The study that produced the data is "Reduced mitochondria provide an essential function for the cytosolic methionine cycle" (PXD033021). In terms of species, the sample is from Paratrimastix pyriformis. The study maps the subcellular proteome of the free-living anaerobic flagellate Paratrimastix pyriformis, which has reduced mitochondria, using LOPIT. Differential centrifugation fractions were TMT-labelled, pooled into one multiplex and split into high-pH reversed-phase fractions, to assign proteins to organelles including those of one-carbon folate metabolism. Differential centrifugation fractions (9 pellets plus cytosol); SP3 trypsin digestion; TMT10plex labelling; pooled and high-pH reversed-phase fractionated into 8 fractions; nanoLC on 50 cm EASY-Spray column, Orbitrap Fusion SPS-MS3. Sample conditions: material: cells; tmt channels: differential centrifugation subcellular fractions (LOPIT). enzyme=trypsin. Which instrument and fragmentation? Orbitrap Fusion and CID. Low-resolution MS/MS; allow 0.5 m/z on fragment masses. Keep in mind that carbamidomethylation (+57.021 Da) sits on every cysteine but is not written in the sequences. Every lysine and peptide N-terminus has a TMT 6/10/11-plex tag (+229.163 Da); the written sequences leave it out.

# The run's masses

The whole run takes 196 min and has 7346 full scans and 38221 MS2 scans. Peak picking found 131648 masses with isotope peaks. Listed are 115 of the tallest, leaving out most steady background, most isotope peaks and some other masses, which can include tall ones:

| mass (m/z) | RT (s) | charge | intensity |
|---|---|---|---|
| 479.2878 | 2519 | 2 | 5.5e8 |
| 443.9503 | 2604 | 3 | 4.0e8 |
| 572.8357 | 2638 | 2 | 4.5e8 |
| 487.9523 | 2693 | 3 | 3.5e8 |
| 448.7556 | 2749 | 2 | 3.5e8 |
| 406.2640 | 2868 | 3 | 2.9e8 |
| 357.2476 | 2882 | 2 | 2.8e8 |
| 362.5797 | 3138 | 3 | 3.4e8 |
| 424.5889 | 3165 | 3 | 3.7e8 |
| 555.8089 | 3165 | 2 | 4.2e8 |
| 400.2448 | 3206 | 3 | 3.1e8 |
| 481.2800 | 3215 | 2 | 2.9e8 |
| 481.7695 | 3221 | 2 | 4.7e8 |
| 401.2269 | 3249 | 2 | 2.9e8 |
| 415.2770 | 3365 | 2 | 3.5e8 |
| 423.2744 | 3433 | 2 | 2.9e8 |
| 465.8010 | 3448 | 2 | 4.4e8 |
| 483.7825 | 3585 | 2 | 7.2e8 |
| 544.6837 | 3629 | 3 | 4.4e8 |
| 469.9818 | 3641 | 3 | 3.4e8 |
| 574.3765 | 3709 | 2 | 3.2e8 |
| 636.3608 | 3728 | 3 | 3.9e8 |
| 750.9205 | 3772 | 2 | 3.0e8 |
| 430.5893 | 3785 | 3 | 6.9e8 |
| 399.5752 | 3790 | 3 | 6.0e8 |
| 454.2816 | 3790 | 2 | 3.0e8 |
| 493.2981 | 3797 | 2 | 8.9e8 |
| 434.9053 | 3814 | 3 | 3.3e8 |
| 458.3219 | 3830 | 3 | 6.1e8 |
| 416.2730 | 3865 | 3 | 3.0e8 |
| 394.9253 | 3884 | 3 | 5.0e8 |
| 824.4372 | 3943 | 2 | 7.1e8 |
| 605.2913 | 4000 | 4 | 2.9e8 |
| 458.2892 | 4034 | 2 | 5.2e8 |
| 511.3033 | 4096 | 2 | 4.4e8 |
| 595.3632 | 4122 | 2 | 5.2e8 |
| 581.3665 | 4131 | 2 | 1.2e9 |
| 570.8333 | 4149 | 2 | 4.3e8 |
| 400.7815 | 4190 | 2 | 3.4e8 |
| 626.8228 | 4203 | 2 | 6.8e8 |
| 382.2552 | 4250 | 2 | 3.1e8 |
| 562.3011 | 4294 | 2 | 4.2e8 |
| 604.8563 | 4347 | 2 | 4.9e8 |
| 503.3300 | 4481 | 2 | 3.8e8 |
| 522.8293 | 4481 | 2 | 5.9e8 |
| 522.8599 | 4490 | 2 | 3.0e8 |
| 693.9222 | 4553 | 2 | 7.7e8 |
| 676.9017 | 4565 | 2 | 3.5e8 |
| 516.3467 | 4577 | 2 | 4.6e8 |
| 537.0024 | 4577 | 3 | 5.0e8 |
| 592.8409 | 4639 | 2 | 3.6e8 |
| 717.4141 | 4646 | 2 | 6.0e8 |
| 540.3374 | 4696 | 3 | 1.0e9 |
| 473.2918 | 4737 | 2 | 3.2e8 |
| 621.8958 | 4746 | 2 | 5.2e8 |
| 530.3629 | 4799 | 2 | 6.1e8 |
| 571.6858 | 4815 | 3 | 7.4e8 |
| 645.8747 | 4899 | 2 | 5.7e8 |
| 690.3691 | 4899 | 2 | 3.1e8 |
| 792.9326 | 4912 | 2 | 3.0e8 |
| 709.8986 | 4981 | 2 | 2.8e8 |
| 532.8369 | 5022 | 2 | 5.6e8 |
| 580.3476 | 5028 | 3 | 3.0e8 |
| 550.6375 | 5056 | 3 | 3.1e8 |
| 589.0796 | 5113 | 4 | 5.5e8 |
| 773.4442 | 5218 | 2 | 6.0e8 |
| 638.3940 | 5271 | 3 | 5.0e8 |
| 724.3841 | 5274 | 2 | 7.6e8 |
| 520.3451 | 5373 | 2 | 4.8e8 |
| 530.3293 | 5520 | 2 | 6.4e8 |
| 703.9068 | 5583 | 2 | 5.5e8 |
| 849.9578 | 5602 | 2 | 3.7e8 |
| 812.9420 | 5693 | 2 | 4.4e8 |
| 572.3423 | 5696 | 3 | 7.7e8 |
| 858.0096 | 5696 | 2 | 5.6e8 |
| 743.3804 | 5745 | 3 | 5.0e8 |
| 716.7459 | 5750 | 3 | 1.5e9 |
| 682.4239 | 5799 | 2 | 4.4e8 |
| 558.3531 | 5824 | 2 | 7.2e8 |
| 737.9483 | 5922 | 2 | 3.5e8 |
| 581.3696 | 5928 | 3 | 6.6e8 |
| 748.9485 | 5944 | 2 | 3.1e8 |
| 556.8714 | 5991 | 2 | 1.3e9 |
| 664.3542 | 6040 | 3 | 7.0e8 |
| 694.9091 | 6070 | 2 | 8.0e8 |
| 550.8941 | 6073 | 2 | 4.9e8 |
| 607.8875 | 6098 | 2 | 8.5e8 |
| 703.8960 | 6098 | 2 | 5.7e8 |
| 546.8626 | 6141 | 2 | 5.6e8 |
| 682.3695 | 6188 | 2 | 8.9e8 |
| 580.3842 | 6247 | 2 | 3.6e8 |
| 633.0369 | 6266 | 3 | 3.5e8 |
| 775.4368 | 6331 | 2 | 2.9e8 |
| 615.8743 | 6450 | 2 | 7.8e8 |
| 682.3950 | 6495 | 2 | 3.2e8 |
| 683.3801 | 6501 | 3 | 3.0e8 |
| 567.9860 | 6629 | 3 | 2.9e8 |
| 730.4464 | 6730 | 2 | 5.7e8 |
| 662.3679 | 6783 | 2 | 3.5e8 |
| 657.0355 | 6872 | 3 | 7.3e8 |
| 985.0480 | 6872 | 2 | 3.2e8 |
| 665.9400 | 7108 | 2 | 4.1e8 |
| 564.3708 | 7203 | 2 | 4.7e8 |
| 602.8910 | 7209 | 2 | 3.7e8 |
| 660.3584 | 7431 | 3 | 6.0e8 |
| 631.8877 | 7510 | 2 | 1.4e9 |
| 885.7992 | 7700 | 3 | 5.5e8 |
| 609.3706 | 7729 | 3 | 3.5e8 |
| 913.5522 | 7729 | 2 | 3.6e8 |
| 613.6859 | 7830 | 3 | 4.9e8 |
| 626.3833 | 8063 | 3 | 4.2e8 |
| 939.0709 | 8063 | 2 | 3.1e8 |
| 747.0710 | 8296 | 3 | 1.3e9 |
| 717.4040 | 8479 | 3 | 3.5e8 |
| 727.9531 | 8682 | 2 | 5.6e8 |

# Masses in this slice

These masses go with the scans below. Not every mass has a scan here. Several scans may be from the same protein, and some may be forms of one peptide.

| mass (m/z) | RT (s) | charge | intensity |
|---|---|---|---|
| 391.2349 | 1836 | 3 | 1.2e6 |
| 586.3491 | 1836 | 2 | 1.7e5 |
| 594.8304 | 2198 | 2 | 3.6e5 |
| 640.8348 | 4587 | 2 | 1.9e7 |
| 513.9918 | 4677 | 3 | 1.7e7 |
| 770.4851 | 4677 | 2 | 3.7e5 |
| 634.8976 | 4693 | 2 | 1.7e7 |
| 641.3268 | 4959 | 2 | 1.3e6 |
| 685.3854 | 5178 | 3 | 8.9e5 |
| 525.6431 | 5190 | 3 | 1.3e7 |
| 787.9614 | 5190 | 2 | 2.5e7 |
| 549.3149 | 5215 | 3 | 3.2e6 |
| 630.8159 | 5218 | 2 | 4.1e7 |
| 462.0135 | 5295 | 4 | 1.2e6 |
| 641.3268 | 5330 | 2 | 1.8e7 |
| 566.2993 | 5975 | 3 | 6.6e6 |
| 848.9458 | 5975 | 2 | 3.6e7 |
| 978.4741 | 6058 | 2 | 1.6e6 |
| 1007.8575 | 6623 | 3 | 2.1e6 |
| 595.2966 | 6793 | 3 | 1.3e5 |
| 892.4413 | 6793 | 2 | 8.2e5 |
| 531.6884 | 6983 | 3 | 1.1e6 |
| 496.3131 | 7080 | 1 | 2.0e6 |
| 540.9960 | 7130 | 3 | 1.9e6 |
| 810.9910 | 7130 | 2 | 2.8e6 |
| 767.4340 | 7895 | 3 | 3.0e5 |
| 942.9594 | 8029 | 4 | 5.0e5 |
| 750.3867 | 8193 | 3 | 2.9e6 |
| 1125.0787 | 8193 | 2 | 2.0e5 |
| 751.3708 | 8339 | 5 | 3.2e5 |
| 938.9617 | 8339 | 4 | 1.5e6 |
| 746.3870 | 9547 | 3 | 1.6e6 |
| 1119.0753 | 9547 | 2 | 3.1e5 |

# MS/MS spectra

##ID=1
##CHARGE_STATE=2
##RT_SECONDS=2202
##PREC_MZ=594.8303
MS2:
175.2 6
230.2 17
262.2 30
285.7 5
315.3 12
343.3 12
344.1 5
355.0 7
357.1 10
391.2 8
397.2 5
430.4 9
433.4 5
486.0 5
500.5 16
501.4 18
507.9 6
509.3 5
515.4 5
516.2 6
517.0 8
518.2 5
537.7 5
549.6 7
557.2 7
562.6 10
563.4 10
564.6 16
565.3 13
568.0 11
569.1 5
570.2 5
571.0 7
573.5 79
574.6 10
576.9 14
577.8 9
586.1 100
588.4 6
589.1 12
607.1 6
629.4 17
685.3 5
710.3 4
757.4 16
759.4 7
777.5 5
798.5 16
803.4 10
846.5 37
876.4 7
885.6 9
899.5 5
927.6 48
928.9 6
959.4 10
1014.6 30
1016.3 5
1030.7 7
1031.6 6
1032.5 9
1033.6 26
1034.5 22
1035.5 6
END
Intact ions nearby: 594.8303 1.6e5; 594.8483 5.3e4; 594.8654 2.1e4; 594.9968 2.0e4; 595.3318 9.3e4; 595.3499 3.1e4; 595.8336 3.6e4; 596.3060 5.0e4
Likeliest peptide: ISAQQQER
Reliability: 99%
Protein: Pre-mRNA-splicing factor SYF2 (PAPYR_4133, A0ABQ8UQC1)
Explained peaks: y1 = 175.2, y6 = 759.4, y7 = 846.5, b1 = 343.3, b2 = 430.4, b3 = 501.4, b4 = 629.4, b5 = 757.4, b6 = 885.6, b7 = 1014.6, a1 = 315.3, precursor-18^2+ = 586.1

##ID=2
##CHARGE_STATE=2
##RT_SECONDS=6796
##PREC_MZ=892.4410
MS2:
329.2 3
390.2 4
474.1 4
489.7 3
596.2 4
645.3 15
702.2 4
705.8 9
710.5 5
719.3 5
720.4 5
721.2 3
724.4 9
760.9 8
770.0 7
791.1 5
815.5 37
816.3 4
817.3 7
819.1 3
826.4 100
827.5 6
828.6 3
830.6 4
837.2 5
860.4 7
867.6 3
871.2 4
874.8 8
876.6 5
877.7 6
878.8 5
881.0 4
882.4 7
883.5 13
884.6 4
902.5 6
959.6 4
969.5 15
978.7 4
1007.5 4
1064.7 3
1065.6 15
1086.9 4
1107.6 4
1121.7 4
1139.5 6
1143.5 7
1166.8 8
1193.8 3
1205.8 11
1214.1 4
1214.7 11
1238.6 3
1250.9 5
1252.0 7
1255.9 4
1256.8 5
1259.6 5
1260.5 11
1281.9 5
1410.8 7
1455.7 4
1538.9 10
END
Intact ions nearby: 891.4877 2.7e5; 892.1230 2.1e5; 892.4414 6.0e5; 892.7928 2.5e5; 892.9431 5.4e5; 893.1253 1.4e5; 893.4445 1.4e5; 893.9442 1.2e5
Likeliest peptide: VCGVGISYTDEQIN
Reliability: 99%
Protein: glutamine--tRNA ligase (PAPYR_2615, A0ABQ8URK0)
Explained peaks: y6 = 719.3, y7 = 882.4, y8 = 969.5, y10 = 1139.5, y11 = 1238.6, y13 = 1455.7, b1 = 329.2, b4 = 645.3, b6 = 815.5, b7 = 902.5, b8 = 1065.6, b9 = 1166.8, b11 = 1410.8, b12 = 1538.9, precursor-18^2+ = 883.5, b6 M+1 = 816.3

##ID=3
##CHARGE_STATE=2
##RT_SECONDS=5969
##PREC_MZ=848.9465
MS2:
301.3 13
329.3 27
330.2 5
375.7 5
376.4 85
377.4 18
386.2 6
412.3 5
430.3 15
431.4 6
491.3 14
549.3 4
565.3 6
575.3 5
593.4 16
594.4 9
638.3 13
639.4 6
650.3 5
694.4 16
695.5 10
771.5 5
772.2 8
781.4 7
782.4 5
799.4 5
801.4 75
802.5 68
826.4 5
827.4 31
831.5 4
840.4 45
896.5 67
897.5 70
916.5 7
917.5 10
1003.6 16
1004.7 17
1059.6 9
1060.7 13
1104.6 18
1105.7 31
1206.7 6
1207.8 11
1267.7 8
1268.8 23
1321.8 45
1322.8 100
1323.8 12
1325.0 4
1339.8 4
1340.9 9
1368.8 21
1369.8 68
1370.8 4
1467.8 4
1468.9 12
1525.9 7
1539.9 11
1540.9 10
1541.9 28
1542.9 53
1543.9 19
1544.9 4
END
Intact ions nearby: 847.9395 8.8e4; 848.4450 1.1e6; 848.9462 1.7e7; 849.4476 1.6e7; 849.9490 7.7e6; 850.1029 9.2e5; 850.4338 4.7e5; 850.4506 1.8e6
Likeliest peptide: VTYTSDYFDK
Reliability: 99%
Protein: glutamine--tRNA ligase (PAPYR_2615, A0ABQ8URK0)
Explained peaks: y1 = 376.4, y2 = 491.3, y3 = 638.3, y4 = 801.4, y5 = 916.5, y6 = 1003.6, y7 = 1104.6, y8 = 1267.7, y9 = 1368.8, b1 = 329.3, b2 = 430.3, b3 = 593.4, b4 = 694.4, b5 = 781.4, b6 = 896.5, b7 = 1059.6, b8 = 1206.7, b9 = 1321.8, b2-18 = 412.3, b3-18 = 575.3, a1 = 301.3, a3 = 565.3, precursor-18^2+ = 840.4, y1 M+1 = 377.4, y3 M+1 = 639.4

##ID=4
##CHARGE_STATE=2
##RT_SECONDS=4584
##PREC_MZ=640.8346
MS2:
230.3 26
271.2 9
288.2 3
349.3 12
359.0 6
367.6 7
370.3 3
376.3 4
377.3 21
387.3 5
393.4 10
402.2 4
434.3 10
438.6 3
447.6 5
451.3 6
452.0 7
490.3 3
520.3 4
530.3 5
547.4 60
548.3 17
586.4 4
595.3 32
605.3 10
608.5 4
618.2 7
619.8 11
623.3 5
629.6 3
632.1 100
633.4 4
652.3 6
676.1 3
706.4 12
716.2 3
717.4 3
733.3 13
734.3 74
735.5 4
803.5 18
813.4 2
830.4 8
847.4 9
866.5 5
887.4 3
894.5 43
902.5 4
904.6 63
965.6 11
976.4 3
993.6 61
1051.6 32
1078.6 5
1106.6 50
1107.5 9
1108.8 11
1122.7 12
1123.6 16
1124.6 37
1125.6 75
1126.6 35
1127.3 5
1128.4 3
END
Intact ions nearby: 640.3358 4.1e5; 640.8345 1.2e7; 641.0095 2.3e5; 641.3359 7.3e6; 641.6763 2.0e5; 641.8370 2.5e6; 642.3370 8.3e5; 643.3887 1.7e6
Likeliest peptide: FGNGECVLR
Reliability: 99%
Protein: glutamine--tRNA ligase (PAPYR_2615, A0ABQ8URK0)
Explained peaks: y2 = 288.2, y3 = 387.3, y4 = 547.4, y6 = 733.3, y7 = 847.4, y8 = 904.6, b1 = 377.3, b2 = 434.3, b4 = 605.3, b5 = 734.3, b6 = 894.5, b7 = 993.6, b8 = 1106.6, y2-17 = 271.2, y3-17 = 370.3, y7-17 = 830.4, y8-17 = 887.4, b5-17 = 717.4, b7-17 = 976.4, a1 = 349.3, a3 = 520.3, a5 = 706.4, a6 = 866.5, a7 = 965.6, a8 = 1078.6, precursor-18^2+ = 632.1, b8 M+1 = 1107.5

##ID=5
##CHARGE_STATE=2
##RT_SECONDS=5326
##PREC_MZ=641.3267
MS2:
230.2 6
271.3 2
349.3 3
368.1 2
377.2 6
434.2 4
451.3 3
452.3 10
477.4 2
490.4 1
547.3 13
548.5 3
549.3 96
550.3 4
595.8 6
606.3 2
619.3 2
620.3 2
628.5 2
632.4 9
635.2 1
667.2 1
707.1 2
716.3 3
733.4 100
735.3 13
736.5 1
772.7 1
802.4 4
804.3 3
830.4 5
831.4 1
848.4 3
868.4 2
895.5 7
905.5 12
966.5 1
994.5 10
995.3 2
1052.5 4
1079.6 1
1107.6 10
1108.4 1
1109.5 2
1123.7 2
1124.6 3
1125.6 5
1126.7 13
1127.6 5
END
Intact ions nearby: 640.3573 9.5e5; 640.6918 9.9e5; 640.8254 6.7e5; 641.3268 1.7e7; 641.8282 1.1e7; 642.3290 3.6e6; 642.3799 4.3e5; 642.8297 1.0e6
Compared with scan 4, the neutral mass is about 0.98 Da heavier. The peaks in common include that scan's b1, b2, y4 and y6.
Likeliest peptide: FGN[Deamidated]GECVLR
Reliability: 99%
Protein: glutamine--tRNA ligase (PAPYR_2615, A0ABQ8URK0)
Explained peaks: y4 = 547.3, y6 = 733.4, y7 = 848.4, y8 = 905.5, b1 = 377.2, b2 = 434.2, b3 = 549.3, b4 = 606.3, b5 = 735.3, b6 = 895.5, b7 = 994.5, b8 = 1107.6, y2-17 = 271.3, y6-17 = 716.3, y7-18 = 830.4, a1 = 349.3, precursor-18^2+ = 632.4, y4 M+1 = 548.5, b3 M+1 = 550.3, b7 M+1 = 995.3, b8 M+1 = 1108.4

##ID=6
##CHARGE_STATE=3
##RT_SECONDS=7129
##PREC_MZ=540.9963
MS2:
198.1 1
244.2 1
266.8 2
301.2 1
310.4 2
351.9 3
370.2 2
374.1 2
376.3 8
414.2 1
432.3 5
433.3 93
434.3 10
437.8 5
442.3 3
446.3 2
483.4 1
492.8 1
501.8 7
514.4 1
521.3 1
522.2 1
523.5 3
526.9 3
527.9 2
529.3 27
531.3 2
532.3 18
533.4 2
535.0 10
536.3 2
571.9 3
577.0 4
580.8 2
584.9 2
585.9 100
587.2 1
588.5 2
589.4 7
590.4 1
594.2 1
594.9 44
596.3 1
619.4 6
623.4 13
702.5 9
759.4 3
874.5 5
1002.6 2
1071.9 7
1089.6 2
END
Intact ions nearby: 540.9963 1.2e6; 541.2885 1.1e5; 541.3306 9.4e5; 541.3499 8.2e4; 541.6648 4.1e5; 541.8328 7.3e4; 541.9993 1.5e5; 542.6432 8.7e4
Likeliest peptide: VIFLGDQSVGK
Reliability: 99%
Protein: Ras-related protein Rab-7A (PAPYR_280, A0ABQ8UVA7)
Explained peaks: y1 = 376.3, y2 = 433.3, y3 = 532.3, y3^2+ = 266.8, y4 = 619.4, y4^2+ = 310.4, b2 = 442.3, b3 = 589.4, b4 = 702.5, b5 = 759.4, b6 = 874.5, b6^2+ = 437.8, b7 = 1002.6, b7^2+ = 501.8, b8 = 1089.6, b9^2+ = 594.9, b10^2+ = 623.4, b9-18^2+ = 585.9, precursor-18^3+ = 535.0, y2 M+1 = 434.3, y3 M+1 = 533.4, b3 M+1 = 590.4

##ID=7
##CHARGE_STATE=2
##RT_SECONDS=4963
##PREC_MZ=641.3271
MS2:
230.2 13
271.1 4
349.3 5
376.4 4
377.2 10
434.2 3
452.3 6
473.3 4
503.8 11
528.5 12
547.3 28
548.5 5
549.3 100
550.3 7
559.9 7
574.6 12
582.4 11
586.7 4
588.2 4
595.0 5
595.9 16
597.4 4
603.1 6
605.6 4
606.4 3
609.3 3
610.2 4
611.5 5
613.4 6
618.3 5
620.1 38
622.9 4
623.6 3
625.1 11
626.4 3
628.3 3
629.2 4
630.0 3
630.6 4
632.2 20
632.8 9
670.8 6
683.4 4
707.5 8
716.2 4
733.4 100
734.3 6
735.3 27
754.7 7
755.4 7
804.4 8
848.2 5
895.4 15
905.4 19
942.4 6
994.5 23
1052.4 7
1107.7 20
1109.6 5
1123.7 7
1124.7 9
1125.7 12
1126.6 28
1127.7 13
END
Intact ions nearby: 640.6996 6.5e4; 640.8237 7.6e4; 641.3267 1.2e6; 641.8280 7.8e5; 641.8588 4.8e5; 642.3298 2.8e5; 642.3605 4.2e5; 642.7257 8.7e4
The same precursor as scan 5, but 6 min earlier. Shared peaks include that scan's b3, b5, b6, b7, b8, y4, y6 and y8.
Likeliest peptide: FGN[Deamidated]GECVLR
Reliability: 99%
Protein: glutamine--tRNA ligase (PAPYR_2615, A0ABQ8URK0)
Explained peaks: y4 = 547.3, y6 = 733.4, y8 = 905.4, b1 = 377.2, b2 = 434.2, b3 = 549.3, b5 = 735.3, b6 = 895.4, b7 = 994.5, b8 = 1107.7, y2-17 = 271.1, a1 = 349.3, precursor-18^2+ = 632.2, b3 M+1 = 550.3, y6 M+1 = 734.3

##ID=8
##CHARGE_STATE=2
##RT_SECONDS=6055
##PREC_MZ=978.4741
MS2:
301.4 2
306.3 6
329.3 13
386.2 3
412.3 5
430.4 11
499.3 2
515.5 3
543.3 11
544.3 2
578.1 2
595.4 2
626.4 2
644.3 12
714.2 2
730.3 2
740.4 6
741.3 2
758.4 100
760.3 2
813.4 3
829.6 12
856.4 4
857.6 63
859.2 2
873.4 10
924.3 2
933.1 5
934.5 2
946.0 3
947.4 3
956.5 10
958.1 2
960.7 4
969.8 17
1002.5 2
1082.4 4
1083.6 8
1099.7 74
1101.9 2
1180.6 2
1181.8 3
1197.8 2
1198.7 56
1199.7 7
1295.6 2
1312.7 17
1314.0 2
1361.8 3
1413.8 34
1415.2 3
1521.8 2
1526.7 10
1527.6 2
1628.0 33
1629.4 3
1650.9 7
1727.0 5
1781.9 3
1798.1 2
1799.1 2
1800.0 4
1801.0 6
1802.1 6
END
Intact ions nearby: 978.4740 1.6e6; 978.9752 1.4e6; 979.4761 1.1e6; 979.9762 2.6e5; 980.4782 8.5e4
Likeliest peptide: VTITNVPEDYCEMR
Reliability: 99%
Protein: glutamine--tRNA ligase (PAPYR_2615, A0ABQ8URK0)
Explained peaks: y2 = 306.3, y4 = 595.4, y5 = 758.4, y6 = 873.4, y8 = 1099.7, y10 = 1312.7, y11 = 1413.8, y12 = 1526.7, y13 = 1628.0, b1 = 329.3, b2 = 430.4, b3 = 543.3, b4 = 644.3, b6 = 857.6, b8 = 1083.6, b10 = 1361.8, b11 = 1521.8, b12 = 1650.9, b13 = 1781.9, y6-17 = 856.4, y8-17 = 1082.4, y10-17 = 1295.6, b2-18 = 412.3, b4-18 = 626.4, b9-17 = 1181.8, a1 = 301.4, a3 = 515.5, a6 = 829.6, b9 or y9 = 1198.7, precursor-18^2+ = 969.8, b3 M+1 = 544.3, y12 M+1 = 1527.6

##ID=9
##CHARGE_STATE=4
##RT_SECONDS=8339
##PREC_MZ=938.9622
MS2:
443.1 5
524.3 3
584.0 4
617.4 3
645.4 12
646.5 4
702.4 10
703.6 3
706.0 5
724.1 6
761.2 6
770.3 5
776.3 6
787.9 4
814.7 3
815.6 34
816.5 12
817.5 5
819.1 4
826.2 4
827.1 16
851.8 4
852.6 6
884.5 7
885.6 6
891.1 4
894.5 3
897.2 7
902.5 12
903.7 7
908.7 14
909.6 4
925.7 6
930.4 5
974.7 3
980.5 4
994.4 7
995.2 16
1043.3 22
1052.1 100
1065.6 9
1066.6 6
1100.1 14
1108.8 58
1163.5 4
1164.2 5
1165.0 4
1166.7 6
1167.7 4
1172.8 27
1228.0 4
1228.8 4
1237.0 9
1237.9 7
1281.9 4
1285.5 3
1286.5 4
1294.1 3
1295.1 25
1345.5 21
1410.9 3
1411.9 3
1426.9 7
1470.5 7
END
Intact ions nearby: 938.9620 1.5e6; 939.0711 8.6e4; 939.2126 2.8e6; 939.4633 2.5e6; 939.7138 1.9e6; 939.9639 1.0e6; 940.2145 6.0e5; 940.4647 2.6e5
Against scan 2, the neutral mass is about 1968.95 Da heavier. The peaks in common include that scan's b4, b6, b7, b8 and b9.
Likeliest peptide: VCGVGISYTDEQINTAIQEAFAAHRDEIMER
Reliability: 90%
Protein: glutamine--tRNA ligase (PAPYR_2615, A0ABQ8URK0)
Explained peaks: y13^2+ = 787.9, y15^2+ = 908.7, y21^2+ = 1237.0, y22^2+ = 1294.1, b4 = 645.4, b5 = 702.4, b6 = 815.6, b7 = 902.5, b8 = 1065.6, b9 = 1166.7, b7-18 = 884.5, a4 = 617.4, b4 M+1 = 646.5, b5 M+1 = 703.6, b6 M+1 = 816.5, b7 M+1 = 903.7, b8 M+1 = 1066.6, b9 M+1 = 1167.7

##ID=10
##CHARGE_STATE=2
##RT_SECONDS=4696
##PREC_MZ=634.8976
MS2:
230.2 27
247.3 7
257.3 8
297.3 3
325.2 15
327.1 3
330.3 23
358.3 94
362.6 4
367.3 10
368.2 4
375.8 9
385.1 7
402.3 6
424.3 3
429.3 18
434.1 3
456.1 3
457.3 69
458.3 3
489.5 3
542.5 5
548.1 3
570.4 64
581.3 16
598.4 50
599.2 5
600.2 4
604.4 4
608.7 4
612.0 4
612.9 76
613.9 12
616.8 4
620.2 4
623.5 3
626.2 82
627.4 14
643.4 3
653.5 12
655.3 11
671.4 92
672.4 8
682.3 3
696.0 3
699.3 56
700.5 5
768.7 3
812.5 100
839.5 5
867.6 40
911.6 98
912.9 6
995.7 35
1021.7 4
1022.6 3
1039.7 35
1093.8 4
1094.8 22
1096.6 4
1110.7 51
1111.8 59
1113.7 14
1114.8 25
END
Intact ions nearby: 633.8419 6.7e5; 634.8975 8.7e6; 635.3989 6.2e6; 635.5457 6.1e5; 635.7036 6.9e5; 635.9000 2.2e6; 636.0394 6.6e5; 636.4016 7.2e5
Likeliest peptide: QVLTPVQVR
Reliability: 99%
Protein: Ras-related protein Rab-7A (PAPYR_280, A0ABQ8UVA7)
Explained peaks: y3 = 402.3, y5 = 598.4, y6 = 699.3, y7 = 812.5, y8 = 911.6, b1 = 358.3, b2 = 457.3, b3 = 570.4, b4 = 671.4, b6 = 867.6, b7 = 995.7, b8 = 1094.8, y2-17 = 257.3, y5-17 = 581.3, b4-18 = 653.5, a1 = 330.3, a2 = 429.3, a3 = 542.5, precursor-18^2+ = 626.2, b2 M+1 = 458.3, y5 M+1 = 599.2, b4 M+1 = 672.4, y6 M+1 = 700.5

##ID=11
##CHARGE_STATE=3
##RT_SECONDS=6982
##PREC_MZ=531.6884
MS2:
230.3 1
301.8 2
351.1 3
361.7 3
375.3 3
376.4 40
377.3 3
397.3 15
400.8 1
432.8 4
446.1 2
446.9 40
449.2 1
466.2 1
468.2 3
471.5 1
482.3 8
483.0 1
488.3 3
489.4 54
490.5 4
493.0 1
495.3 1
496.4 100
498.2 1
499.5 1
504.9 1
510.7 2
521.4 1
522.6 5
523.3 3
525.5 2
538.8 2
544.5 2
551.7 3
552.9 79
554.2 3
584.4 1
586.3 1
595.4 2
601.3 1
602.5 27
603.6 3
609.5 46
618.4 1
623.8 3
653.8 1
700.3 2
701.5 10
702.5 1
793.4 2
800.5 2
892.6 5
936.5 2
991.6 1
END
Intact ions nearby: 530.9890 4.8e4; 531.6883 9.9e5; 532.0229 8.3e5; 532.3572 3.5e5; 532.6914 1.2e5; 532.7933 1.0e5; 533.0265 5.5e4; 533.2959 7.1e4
Likeliest peptide: LHELAVVLIK
Reliability: 99%
Protein: glutamine--tRNA ligase (PAPYR_2615, A0ABQ8URK0)
Explained peaks: y1 = 376.4, y2 = 489.4, y3 = 602.5, y3^2+ = 301.8, y4 = 701.5, y5 = 800.5, b4^2+ = 361.7, b5^2+ = 397.3, b6 = 892.6, b6^2+ = 446.9, b7 = 991.6, b7^2+ = 496.4, b8^2+ = 552.9, b9^2+ or b3 = 609.5, y1 M+1 = 377.3, y2 M+1 = 490.5, y3 M+1 = 603.6, y4 M+1 = 702.5

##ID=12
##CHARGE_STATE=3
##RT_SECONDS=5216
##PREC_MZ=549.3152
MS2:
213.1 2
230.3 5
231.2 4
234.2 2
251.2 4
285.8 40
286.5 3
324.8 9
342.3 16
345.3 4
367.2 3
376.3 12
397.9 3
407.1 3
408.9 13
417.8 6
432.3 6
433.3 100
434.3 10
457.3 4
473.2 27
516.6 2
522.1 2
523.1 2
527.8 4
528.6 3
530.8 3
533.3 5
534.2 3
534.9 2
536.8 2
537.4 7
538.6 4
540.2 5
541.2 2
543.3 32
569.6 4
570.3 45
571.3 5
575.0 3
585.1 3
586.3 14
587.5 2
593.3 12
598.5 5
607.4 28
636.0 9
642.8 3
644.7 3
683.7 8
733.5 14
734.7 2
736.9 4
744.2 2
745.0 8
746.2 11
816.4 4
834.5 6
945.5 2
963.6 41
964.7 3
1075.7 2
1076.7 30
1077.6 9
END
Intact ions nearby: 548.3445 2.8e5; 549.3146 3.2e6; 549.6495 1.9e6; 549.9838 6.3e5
Likeliest peptide: DQLFTELHGK
Reliability: 99%
Protein: Large subunit ribosomal protein LP2 (PAPYR_6855, A0ABQ8UFR8)
Explained peaks: y1 = 376.3, y2 = 433.3, y3 = 570.3, y3^2+ = 285.8, y4 = 683.7, y4^2+ = 342.3, y6^2+ = 457.3, y7^2+ = 530.8, b1 = 345.3, b2 = 473.2, b3 = 586.3, b4 = 733.5, b5 = 834.5, b5^2+ = 417.8, b6 = 963.6, b7 = 1076.7, b8^2+ = 607.4, b9^2+ = 636.0, b5-18^2+ = 408.9, b6-18 = 945.5, precursor-18^3+ = 543.3, y2 M+1 = 434.3, y3 M+1 = 571.3, b4 M+1 = 734.7, b6 M+1 = 964.7, b7 M+1 = 1077.6

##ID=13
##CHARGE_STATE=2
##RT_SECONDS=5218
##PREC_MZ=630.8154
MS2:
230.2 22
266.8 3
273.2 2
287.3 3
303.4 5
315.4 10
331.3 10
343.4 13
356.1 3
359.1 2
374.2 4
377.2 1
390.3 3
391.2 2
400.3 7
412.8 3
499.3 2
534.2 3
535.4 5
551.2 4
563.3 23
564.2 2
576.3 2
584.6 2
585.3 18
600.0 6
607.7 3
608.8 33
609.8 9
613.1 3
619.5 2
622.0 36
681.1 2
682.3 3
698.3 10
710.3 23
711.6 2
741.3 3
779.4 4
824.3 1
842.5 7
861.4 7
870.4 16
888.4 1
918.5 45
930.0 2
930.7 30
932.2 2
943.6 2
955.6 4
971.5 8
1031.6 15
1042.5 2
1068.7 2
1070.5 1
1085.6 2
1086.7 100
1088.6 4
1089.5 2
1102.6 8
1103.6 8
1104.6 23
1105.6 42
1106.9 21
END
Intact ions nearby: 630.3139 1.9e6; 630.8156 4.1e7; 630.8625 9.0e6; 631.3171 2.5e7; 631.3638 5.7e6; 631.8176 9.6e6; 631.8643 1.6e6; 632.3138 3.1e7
Likeliest peptide: LGYFCTDR
Reliability: 99%
Protein: glutamine--tRNA ligase (PAPYR_2615, A0ABQ8URK0)
Explained peaks: y4 = 551.2, y5 = 698.3, y6 = 861.4, y7 = 918.5, b1 = 343.4, b2 = 400.3, b3 = 563.3, b4 = 710.3, b5 = 870.4, b6 = 971.5, b7 = 1086.7, y3-17 = 374.2, y4-17 = 534.2, b7-18 = 1068.7, a1 = 315.4, a3 = 535.4, a5 = 842.5, precursor-18^2+ = 622.0, b3 M+1 = 564.2

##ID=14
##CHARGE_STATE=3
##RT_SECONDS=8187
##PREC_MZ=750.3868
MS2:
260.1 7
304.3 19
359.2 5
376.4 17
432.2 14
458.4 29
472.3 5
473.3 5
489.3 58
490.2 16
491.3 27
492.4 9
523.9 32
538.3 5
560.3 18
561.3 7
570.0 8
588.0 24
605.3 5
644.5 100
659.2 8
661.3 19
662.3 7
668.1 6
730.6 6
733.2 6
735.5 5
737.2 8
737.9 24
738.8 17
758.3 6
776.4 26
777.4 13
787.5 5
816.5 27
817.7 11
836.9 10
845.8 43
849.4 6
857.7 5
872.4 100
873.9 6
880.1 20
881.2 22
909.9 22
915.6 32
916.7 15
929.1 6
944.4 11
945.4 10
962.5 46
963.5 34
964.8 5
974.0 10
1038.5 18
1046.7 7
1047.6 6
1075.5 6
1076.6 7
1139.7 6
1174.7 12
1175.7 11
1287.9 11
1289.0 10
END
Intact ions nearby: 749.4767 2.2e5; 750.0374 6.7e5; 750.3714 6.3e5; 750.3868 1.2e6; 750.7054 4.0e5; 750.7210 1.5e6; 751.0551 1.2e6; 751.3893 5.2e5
Likeliest peptide: VGETTVVMQIWDTAGQER
Reliability: 99%
Protein: Ras-related protein Rab-7A (PAPYR_280, A0ABQ8UVA7)
Explained peaks: y2 = 304.3, y3 = 432.2, y4 = 489.3, y5 = 560.3, y6 = 661.3, y7 = 776.4, y8 = 962.5, y9 = 1075.5, y9^2+ = 538.3, y11^2+ = 668.1, b6 = 816.5, b7 = 915.6, b7^2+ = 458.4, b8 = 1046.7, b8^2+ = 523.9, b9 = 1174.7, b9^2+ = 588.0, b10 = 1287.9, b10^2+ = 644.5, b13^2+ = 845.8, b14^2+ = 881.2, b15^2+ = 909.9, b17^2+ = 1038.5, y4-17 = 472.3, y8-18 = 944.4, y4 M+1 = 490.2, y5 M+1 = 561.3, y6 M+1 = 662.3, y7 M+1 = 777.4, b7 M+1 = 916.7, y8 M+1 = 963.5, b8 M+1 = 1047.6, b9 M+1 = 1175.7, b10 M+1 = 1289.0

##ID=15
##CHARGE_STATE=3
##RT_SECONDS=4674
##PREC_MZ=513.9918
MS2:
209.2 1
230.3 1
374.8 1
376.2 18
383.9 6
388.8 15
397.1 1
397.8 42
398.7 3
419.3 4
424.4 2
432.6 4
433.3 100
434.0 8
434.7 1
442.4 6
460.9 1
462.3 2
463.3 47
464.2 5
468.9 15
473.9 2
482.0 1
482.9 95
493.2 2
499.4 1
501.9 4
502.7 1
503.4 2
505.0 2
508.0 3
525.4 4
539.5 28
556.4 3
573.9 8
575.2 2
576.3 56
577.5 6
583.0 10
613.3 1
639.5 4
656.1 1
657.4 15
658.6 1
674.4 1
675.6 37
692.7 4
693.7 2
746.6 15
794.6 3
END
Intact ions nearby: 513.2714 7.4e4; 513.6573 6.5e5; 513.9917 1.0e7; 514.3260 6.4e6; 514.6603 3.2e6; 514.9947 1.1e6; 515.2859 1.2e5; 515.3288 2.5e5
Likeliest peptide: LNVTHAVISK
Reliability: 99%
Protein: glutamine--tRNA ligase (PAPYR_2615, A0ABQ8URK0)
Explained peaks: y1 = 376.2, y2 = 463.3, y3 = 576.3, y4 = 675.6, y5 = 746.6, y6^2+ = 442.4, b3 = 556.4, b4 = 657.4, b5 = 794.6, b5^2+ = 397.8, b6^2+ = 433.3, b7^2+ = 482.9, b8^2+ = 539.5, b9^2+ = 583.0, b4-18 = 639.5, b5-18^2+ = 388.8, b9-18^2+ = 573.9, y2 M+1 = 464.2, y3 M+1 = 577.5, b4 M+1 = 658.6

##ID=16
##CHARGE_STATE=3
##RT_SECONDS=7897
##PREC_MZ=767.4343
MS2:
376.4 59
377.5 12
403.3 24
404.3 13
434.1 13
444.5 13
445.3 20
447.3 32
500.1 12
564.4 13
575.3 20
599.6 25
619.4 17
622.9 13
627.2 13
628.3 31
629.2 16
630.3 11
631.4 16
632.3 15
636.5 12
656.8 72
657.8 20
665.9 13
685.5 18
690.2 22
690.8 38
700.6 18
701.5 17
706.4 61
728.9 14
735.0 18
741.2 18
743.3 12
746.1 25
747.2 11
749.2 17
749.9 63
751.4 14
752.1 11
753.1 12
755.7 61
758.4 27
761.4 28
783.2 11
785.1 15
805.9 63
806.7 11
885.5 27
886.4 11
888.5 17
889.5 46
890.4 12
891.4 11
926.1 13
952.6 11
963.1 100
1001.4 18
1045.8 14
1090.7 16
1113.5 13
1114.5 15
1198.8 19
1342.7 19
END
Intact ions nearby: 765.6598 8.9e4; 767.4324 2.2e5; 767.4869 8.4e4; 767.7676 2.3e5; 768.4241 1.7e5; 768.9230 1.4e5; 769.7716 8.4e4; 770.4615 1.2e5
Likeliest peptide: ENVISILQ[Deamidated]AGGVQADQAK
Reliability: 65%
Close rivals: EN[Deamidated]VISILQAGGVQADQAK, 30%
The fragments leave the site open.
Protein: Large subunit ribosomal protein LP2 (PAPYR_6855, A0ABQ8UFR8)
Explained peaks (first sequence): y1 = 376.4, y2 = 447.3, y3 = 575.3, y5 = 761.4, y6 = 889.5, b4 = 685.5, b6 = 885.5, b9 = 1198.8, b10^2+ = 628.3, b11^2+ = 656.8, b12^2+ = 706.4, b14^2+ = 805.9, b17^2+ = 963.1, a2 or y6^2+ = 445.3, y1 M+1 = 377.5, b6 M+1 = 886.4, y6 M+1 = 890.4

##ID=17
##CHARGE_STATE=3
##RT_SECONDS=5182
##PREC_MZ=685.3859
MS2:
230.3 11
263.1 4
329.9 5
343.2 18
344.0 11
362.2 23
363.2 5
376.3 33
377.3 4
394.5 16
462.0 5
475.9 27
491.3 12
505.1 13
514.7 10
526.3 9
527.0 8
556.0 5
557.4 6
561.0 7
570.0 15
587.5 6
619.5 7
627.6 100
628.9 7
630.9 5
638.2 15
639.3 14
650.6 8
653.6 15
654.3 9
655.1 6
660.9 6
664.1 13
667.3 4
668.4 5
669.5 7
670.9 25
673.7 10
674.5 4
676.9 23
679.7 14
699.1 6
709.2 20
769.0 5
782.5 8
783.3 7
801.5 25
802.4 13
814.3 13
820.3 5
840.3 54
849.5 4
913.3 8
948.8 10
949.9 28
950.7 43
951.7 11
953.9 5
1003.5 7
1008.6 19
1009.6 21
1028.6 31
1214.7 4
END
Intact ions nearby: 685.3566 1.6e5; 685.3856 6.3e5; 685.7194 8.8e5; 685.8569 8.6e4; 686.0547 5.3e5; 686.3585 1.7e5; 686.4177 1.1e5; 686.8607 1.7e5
Relative to scan 3, this peptide measures about 357.26 Da heavier. Shared peaks include scan 3's y1, y2, y3, y4 and y6. Moved by the same mass: scan 3's b3 to 950.7 (b4 here).
Likeliest peptide: KVTYTSDYFDK
Reliability: 99%
Protein: glutamine--tRNA ligase (PAPYR_2615, A0ABQ8URK0)
Explained peaks: y1 = 376.3, y2 = 491.3, y3 = 638.2, y4 = 801.5, y6 = 1003.5, b1 = 587.5, b3^2+ = 394.5, b4 = 950.7, b4^2+ = 475.9, b5^2+ = 526.3, b6^2+ = 570.0, b7^2+ = 627.6, b8^2+ = 709.2, b9^2+ = 782.5, b10^2+ = 840.3, b2-17 = 669.5, b6-18^2+ = 561.0, precursor-18^3+ = 679.7, y1 M+1 = 377.3, y4 M+1 = 802.4, b4 M+1 = 951.7

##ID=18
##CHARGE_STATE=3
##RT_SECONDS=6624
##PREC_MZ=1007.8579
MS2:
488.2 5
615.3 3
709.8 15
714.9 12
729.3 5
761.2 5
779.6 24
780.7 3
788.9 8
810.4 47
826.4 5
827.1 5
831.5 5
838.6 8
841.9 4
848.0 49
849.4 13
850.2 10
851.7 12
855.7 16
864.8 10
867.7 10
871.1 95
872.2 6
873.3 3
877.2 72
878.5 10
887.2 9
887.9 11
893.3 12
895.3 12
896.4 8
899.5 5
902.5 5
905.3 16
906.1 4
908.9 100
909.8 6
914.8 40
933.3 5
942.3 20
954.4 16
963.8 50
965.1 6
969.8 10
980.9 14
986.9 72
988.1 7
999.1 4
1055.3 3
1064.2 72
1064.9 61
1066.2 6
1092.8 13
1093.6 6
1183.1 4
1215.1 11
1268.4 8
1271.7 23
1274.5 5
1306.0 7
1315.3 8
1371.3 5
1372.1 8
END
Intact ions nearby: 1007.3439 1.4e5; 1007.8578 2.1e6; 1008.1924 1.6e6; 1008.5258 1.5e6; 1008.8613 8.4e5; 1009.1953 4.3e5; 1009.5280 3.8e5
Likeliest peptide: EEPKKEEPVEEDGPM[Oxidation]LSLFD
Reliability: 90%
Protein: Large subunit ribosomal protein LP2 (PAPYR_6855, A0ABQ8UFR8)
Explained peaks: y7 = 838.6, y8 = 895.3, b2 = 488.2, b6^2+ = 714.9, b7^2+ = 779.6, b10^2+ = 942.3, b12^2+ = 1064.2, b12^3+ = 709.8, b13^2+ = 1092.8, b15^2+ = 1215.1, b15^3+ = 810.4, b16^3+ = 848.0, b17^3+ = 877.2, b18^2+ = 1371.3, b18^3+ = 914.8, b19^3+ = 963.8, y8 M+1 = 896.4

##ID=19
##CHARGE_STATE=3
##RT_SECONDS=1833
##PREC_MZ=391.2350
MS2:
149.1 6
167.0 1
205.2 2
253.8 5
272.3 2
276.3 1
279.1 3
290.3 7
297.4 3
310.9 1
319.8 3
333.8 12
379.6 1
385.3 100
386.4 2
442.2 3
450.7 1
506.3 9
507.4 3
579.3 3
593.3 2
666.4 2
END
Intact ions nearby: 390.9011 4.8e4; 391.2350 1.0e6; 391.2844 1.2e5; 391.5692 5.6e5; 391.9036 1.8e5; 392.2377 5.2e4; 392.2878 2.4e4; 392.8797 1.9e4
Likeliest peptide: VIHSPHPR
Reliability: 99%
Protein: glutamine--tRNA ligase (PAPYR_2615, A0ABQ8URK0)
Explained peaks: y2 = 272.3, y3^2+ = 205.2, y4 = 506.3, y4^2+ = 253.8, y5 = 593.3, y5^2+ = 297.4, b3 = 579.3, b3^2+ = 290.3, b4 = 666.4, b4^2+ = 333.8, precursor-18^3+ = 385.3, y4 M+1 = 507.4

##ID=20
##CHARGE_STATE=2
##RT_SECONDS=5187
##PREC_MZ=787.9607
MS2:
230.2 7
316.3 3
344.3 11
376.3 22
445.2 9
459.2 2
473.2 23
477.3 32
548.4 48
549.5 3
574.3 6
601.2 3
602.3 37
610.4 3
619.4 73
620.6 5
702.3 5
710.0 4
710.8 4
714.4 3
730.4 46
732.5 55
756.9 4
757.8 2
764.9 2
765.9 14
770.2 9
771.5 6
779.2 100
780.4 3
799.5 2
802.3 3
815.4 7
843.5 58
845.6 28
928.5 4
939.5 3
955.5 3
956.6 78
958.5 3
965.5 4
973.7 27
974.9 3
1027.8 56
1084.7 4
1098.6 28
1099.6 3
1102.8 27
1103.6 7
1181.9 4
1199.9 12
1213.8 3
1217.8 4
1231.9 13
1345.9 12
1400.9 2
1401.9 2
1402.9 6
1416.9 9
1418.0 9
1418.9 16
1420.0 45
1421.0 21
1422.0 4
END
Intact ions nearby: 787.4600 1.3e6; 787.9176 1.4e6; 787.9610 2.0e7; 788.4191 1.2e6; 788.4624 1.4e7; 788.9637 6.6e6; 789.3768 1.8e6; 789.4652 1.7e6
Likeliest peptide: NEEQLLAATK
Reliability: 99%
Protein: glutamine--tRNA ligase (PAPYR_2615, A0ABQ8URK0)
Explained peaks: y1 = 376.3, y2 = 477.3, y3 = 548.4, y4 = 619.4, y5 = 732.5, y6 = 845.6, y7 = 973.7, y8 = 1102.8, y9 = 1231.9, b1 = 344.3, b2 = 473.2, b3 = 602.3, b4 = 730.4, b5 = 843.5, b6 = 956.6, b7 = 1027.8, b8 = 1098.6, b9 = 1199.9, y2-18 = 459.2, y5-18 = 714.4, y7-18 = 955.5, y8-18 = 1084.7, y9-18 = 1213.8, b6-17 = 939.5, a1 = 316.3, a2 = 445.2, a3 = 574.3, a4 = 702.3, a5 = 815.4, a6 = 928.5, precursor-18^2+ = 779.2, y3 M+1 = 549.5, b8 M+1 = 1099.6, y8 M+1 = 1103.6

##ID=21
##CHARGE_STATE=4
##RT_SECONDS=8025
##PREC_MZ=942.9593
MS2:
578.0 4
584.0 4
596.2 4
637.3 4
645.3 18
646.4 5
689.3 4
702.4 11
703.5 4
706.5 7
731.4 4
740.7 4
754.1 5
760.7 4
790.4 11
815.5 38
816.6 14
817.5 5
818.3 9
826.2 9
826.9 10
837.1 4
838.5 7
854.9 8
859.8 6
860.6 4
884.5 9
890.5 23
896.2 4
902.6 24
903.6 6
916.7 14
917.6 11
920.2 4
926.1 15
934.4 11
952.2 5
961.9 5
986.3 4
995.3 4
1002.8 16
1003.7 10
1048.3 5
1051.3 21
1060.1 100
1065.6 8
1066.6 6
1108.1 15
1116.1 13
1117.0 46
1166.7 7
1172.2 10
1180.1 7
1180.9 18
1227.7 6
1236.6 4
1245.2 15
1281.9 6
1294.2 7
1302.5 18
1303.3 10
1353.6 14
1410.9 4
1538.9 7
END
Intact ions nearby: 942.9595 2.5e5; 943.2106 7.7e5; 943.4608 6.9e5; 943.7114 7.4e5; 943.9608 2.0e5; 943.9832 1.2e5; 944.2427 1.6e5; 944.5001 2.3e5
Against scan 9, the neutral mass is about 15.99 Da heavier. The peaks in common include that scan's b4, b5, b6, b7, b8 and b9. Shifted by that mass, divided by the ion's charge: that scan's y15^2+ to 916.7, y22^2+ to 1302.5.
Likeliest peptide: VCGVGISYTDEQINTAIQEAFAAHRDEIM[Oxidation]ER
Reliability: 99%
Protein: glutamine--tRNA ligase (PAPYR_2615, A0ABQ8URK0)
Explained peaks: y12^2+ = 731.4, y15^2+ = 916.7, y16^2+ = 952.2, y17^2+ = 1002.8, y19^2+ = 1116.1, y20^2+ = 1180.1, y22^2+ = 1302.5, b4 = 645.3, b5 = 702.4, b6 = 815.5, b7 = 902.6, b8 = 1065.6, b9 = 1166.7, b15^2+ = 934.4, b7-18 = 884.5, b4 M+1 = 646.4, b5 M+1 = 703.5, b6 M+1 = 816.6, b7 M+1 = 903.6, b8 M+1 = 1066.6

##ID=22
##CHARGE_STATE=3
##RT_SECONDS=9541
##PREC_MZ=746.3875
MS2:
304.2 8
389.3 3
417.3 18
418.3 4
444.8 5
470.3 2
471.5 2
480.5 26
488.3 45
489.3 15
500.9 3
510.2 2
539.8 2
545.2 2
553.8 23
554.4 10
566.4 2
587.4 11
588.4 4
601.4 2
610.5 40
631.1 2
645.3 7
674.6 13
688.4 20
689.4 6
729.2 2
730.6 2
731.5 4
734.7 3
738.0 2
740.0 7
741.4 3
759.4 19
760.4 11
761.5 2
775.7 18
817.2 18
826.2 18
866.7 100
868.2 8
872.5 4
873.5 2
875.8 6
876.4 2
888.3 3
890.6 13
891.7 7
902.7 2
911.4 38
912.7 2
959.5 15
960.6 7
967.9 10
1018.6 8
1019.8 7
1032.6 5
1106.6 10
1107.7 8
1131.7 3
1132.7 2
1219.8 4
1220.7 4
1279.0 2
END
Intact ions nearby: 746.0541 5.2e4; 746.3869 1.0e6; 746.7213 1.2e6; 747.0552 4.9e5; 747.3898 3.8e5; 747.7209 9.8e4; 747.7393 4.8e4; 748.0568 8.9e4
Likeliest peptide: SGDGVDQAFLQMATVALER
Reliability: 99%
Protein: Ras-related protein Rab-7A (PAPYR_280, A0ABQ8UVA7)
Explained peaks: y2 = 304.2, y3 = 417.3, y4 = 488.3, y5 = 587.4, y6 = 688.4, y7 = 759.4, y8 = 890.6, y9 = 1018.6, y10 = 1131.7, y10^2+ = 566.4, b5 = 645.3, b8 = 959.5, b8^2+ = 480.5, b9 = 1106.6, b9^2+ = 553.8, b10 = 1219.8, b10^2+ = 610.5, b11^2+ = 674.6, b13^2+ = 775.7, b14^2+ = 826.2, b16^2+ = 911.4, b17^2+ = 967.9, y7-18 = 741.4, y8-18 = 872.5, y9-18^2+ = 500.9, b10-18^2+ = 601.4, b14-18^2+ = 817.2, b15-18^2+ = 866.7, y3 M+1 = 418.3, y5 M+1 = 588.4, y6 M+1 = 689.4, y8 M+1 = 891.7, b8 M+1 = 960.6, b9 M+1 = 1107.7, y10 M+1 = 1132.7, b10 M+1 = 1220.7

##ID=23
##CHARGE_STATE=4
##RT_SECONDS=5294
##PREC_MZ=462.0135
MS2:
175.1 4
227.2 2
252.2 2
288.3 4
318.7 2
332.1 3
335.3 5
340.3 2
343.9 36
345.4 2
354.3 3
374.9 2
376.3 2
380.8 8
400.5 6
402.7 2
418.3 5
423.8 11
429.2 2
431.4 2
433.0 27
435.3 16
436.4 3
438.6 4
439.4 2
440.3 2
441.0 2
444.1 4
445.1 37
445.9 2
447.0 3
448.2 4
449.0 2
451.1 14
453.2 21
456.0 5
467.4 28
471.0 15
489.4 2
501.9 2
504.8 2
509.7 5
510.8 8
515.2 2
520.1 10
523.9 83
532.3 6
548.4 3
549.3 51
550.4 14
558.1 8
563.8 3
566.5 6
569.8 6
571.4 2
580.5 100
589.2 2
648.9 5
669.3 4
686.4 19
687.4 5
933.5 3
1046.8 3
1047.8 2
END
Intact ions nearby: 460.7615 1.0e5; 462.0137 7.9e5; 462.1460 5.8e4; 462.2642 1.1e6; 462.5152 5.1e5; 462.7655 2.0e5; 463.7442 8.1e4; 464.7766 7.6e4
Likeliest peptide: RGYTPEILHNFIR
Reliability: 99%
Protein: glutamine--tRNA ligase (PAPYR_2615, A0ABQ8URK0)
Explained peaks: y1 = 175.1, y2 = 288.3, y3 = 435.3, y4 = 549.3, y5 = 686.4, y5^2+ = 343.9, y6^2+ = 400.5, y9^2+ = 569.8, b4^2+ = 354.3, b6 = 933.5, b6^2+ = 467.4, b7 = 1046.8, b7^2+ = 523.9, b8^2+ = 580.5, b9^2+ = 648.9, b9^3+ = 433.0, b10^3+ = 471.0, b11^3+ = 520.1, b12^3+ = 558.1, y3-17 = 418.3, y4-17 = 532.3, y3 M+1 = 436.4, y4 M+1 = 550.4, y5 M+1 = 687.4, b7 M+1 = 1047.8

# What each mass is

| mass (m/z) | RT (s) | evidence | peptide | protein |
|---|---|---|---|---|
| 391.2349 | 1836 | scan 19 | VIHSPHPR | glutamine--tRNA ligase (A0ABQ8URK0) |
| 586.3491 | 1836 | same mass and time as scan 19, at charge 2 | VIHSPHPR | glutamine--tRNA ligase (A0ABQ8URK0) |
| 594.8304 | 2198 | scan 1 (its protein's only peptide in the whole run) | ISAQQQER | Pre-mRNA-splicing factor SYF2 (A0ABQ8UQC1) (rests on one peptide) |
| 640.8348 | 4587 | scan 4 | FGNGECVLR | glutamine--tRNA ligase (A0ABQ8URK0) |
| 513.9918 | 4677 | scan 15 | LNVTHAVISK | glutamine--tRNA ligase (A0ABQ8URK0) |
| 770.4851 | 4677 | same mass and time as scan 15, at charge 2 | LNVTHAVISK | glutamine--tRNA ligase (A0ABQ8URK0) |
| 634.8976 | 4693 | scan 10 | QVLTPVQVR | Ras-related protein Rab-7A (A0ABQ8UVA7) |
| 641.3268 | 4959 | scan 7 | FGN[Deamidated]GECVLR | glutamine--tRNA ligase (A0ABQ8URK0) |
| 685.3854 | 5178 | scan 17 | KVTYTSDYFDK | glutamine--tRNA ligase (A0ABQ8URK0) |
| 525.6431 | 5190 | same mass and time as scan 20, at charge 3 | NEEQLLAATK | glutamine--tRNA ligase (A0ABQ8URK0) |
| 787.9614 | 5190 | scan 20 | NEEQLLAATK | glutamine--tRNA ligase (A0ABQ8URK0) |
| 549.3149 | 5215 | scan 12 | DQLFTELHGK | Large subunit ribosomal protein LP2 (A0ABQ8UFR8) |
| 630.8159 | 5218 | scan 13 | LGYFCTDR | glutamine--tRNA ligase (A0ABQ8URK0) |
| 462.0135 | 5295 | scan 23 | RGYTPEILHNFIR | glutamine--tRNA ligase (A0ABQ8URK0) |
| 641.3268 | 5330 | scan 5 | FGN[Deamidated]GECVLR | glutamine--tRNA ligase (A0ABQ8URK0) |
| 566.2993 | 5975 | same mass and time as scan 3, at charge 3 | VTYTSDYFDK | glutamine--tRNA ligase (A0ABQ8URK0) |
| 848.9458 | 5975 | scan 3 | VTYTSDYFDK | glutamine--tRNA ligase (A0ABQ8URK0) |
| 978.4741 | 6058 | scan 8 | VTITNVPEDYCEMR | glutamine--tRNA ligase (A0ABQ8URK0) |
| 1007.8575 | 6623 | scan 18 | EEPKKEEPVEEDGPM[Oxidation]LSLFD | Large subunit ribosomal protein LP2 (A0ABQ8UFR8) |
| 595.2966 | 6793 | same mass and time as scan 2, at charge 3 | VCGVGISYTDEQIN | glutamine--tRNA ligase (A0ABQ8URK0) |
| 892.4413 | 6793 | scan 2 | VCGVGISYTDEQIN | glutamine--tRNA ligase (A0ABQ8URK0) |
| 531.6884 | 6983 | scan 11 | LHELAVVLIK | glutamine--tRNA ligase (A0ABQ8URK0) |
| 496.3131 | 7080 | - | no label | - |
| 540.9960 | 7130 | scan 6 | VIFLGDQSVGK | Ras-related protein Rab-7A (A0ABQ8UVA7) |
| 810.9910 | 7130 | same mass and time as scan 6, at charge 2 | VIFLGDQSVGK | Ras-related protein Rab-7A (A0ABQ8UVA7) |
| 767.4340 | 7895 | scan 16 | ENVISILQ[Deamidated]AGGVQADQAK (site uncertain) | Large subunit ribosomal protein LP2 (A0ABQ8UFR8) |
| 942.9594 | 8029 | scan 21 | VCGVGISYTDEQINTAIQEAFAAHRDEIM[Oxidation]ER | glutamine--tRNA ligase (A0ABQ8URK0) |
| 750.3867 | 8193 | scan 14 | VGETTVVMQIWDTAGQER | Ras-related protein Rab-7A (A0ABQ8UVA7) |
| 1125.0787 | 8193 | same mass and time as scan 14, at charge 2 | VGETTVVMQIWDTAGQER | Ras-related protein Rab-7A (A0ABQ8UVA7) |
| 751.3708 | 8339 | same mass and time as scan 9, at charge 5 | VCGVGISYTDEQINTAIQEAFAAHRDEIMER | glutamine--tRNA ligase (A0ABQ8URK0) |
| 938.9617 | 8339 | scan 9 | VCGVGISYTDEQINTAIQEAFAAHRDEIMER | glutamine--tRNA ligase (A0ABQ8URK0) |
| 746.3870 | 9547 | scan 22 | SGDGVDQAFLQMATVALER | Ras-related protein Rab-7A (A0ABQ8UVA7) |
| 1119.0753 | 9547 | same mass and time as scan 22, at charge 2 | SGDGVDQAFLQMATVALER | Ras-related protein Rab-7A (A0ABQ8UVA7) |

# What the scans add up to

- Scans 2, 3, 4, 5, 7, 8, 9, 11, 13, 15, 17, 19, 20, 21 and 23: 12 peptides of glutamine--tRNA ligase (PAPYR_2615, A0ABQ8URK0). These scans cover residues 56-65, 84-114, 308-328, 374-382, 402-409, 469-478, 507-519, 559-572 and 723-730 of its 764 residues.
- Scans 6, 10, 14 and 22: 4 peptides of Ras-related protein Rab-7A (PAPYR_280, A0ABQ8UVA7). These scans cover residues 56-66, 97-114, 205-223 and 229-237 of its 247 residues.
- Scans 12, 16 and 18: 3 peptides of Large subunit ribosomal protein LP2 (PAPYR_6855, A0ABQ8UFR8). These scans cover residues 94-111, 113-122 and 166-185 of its 185 residues.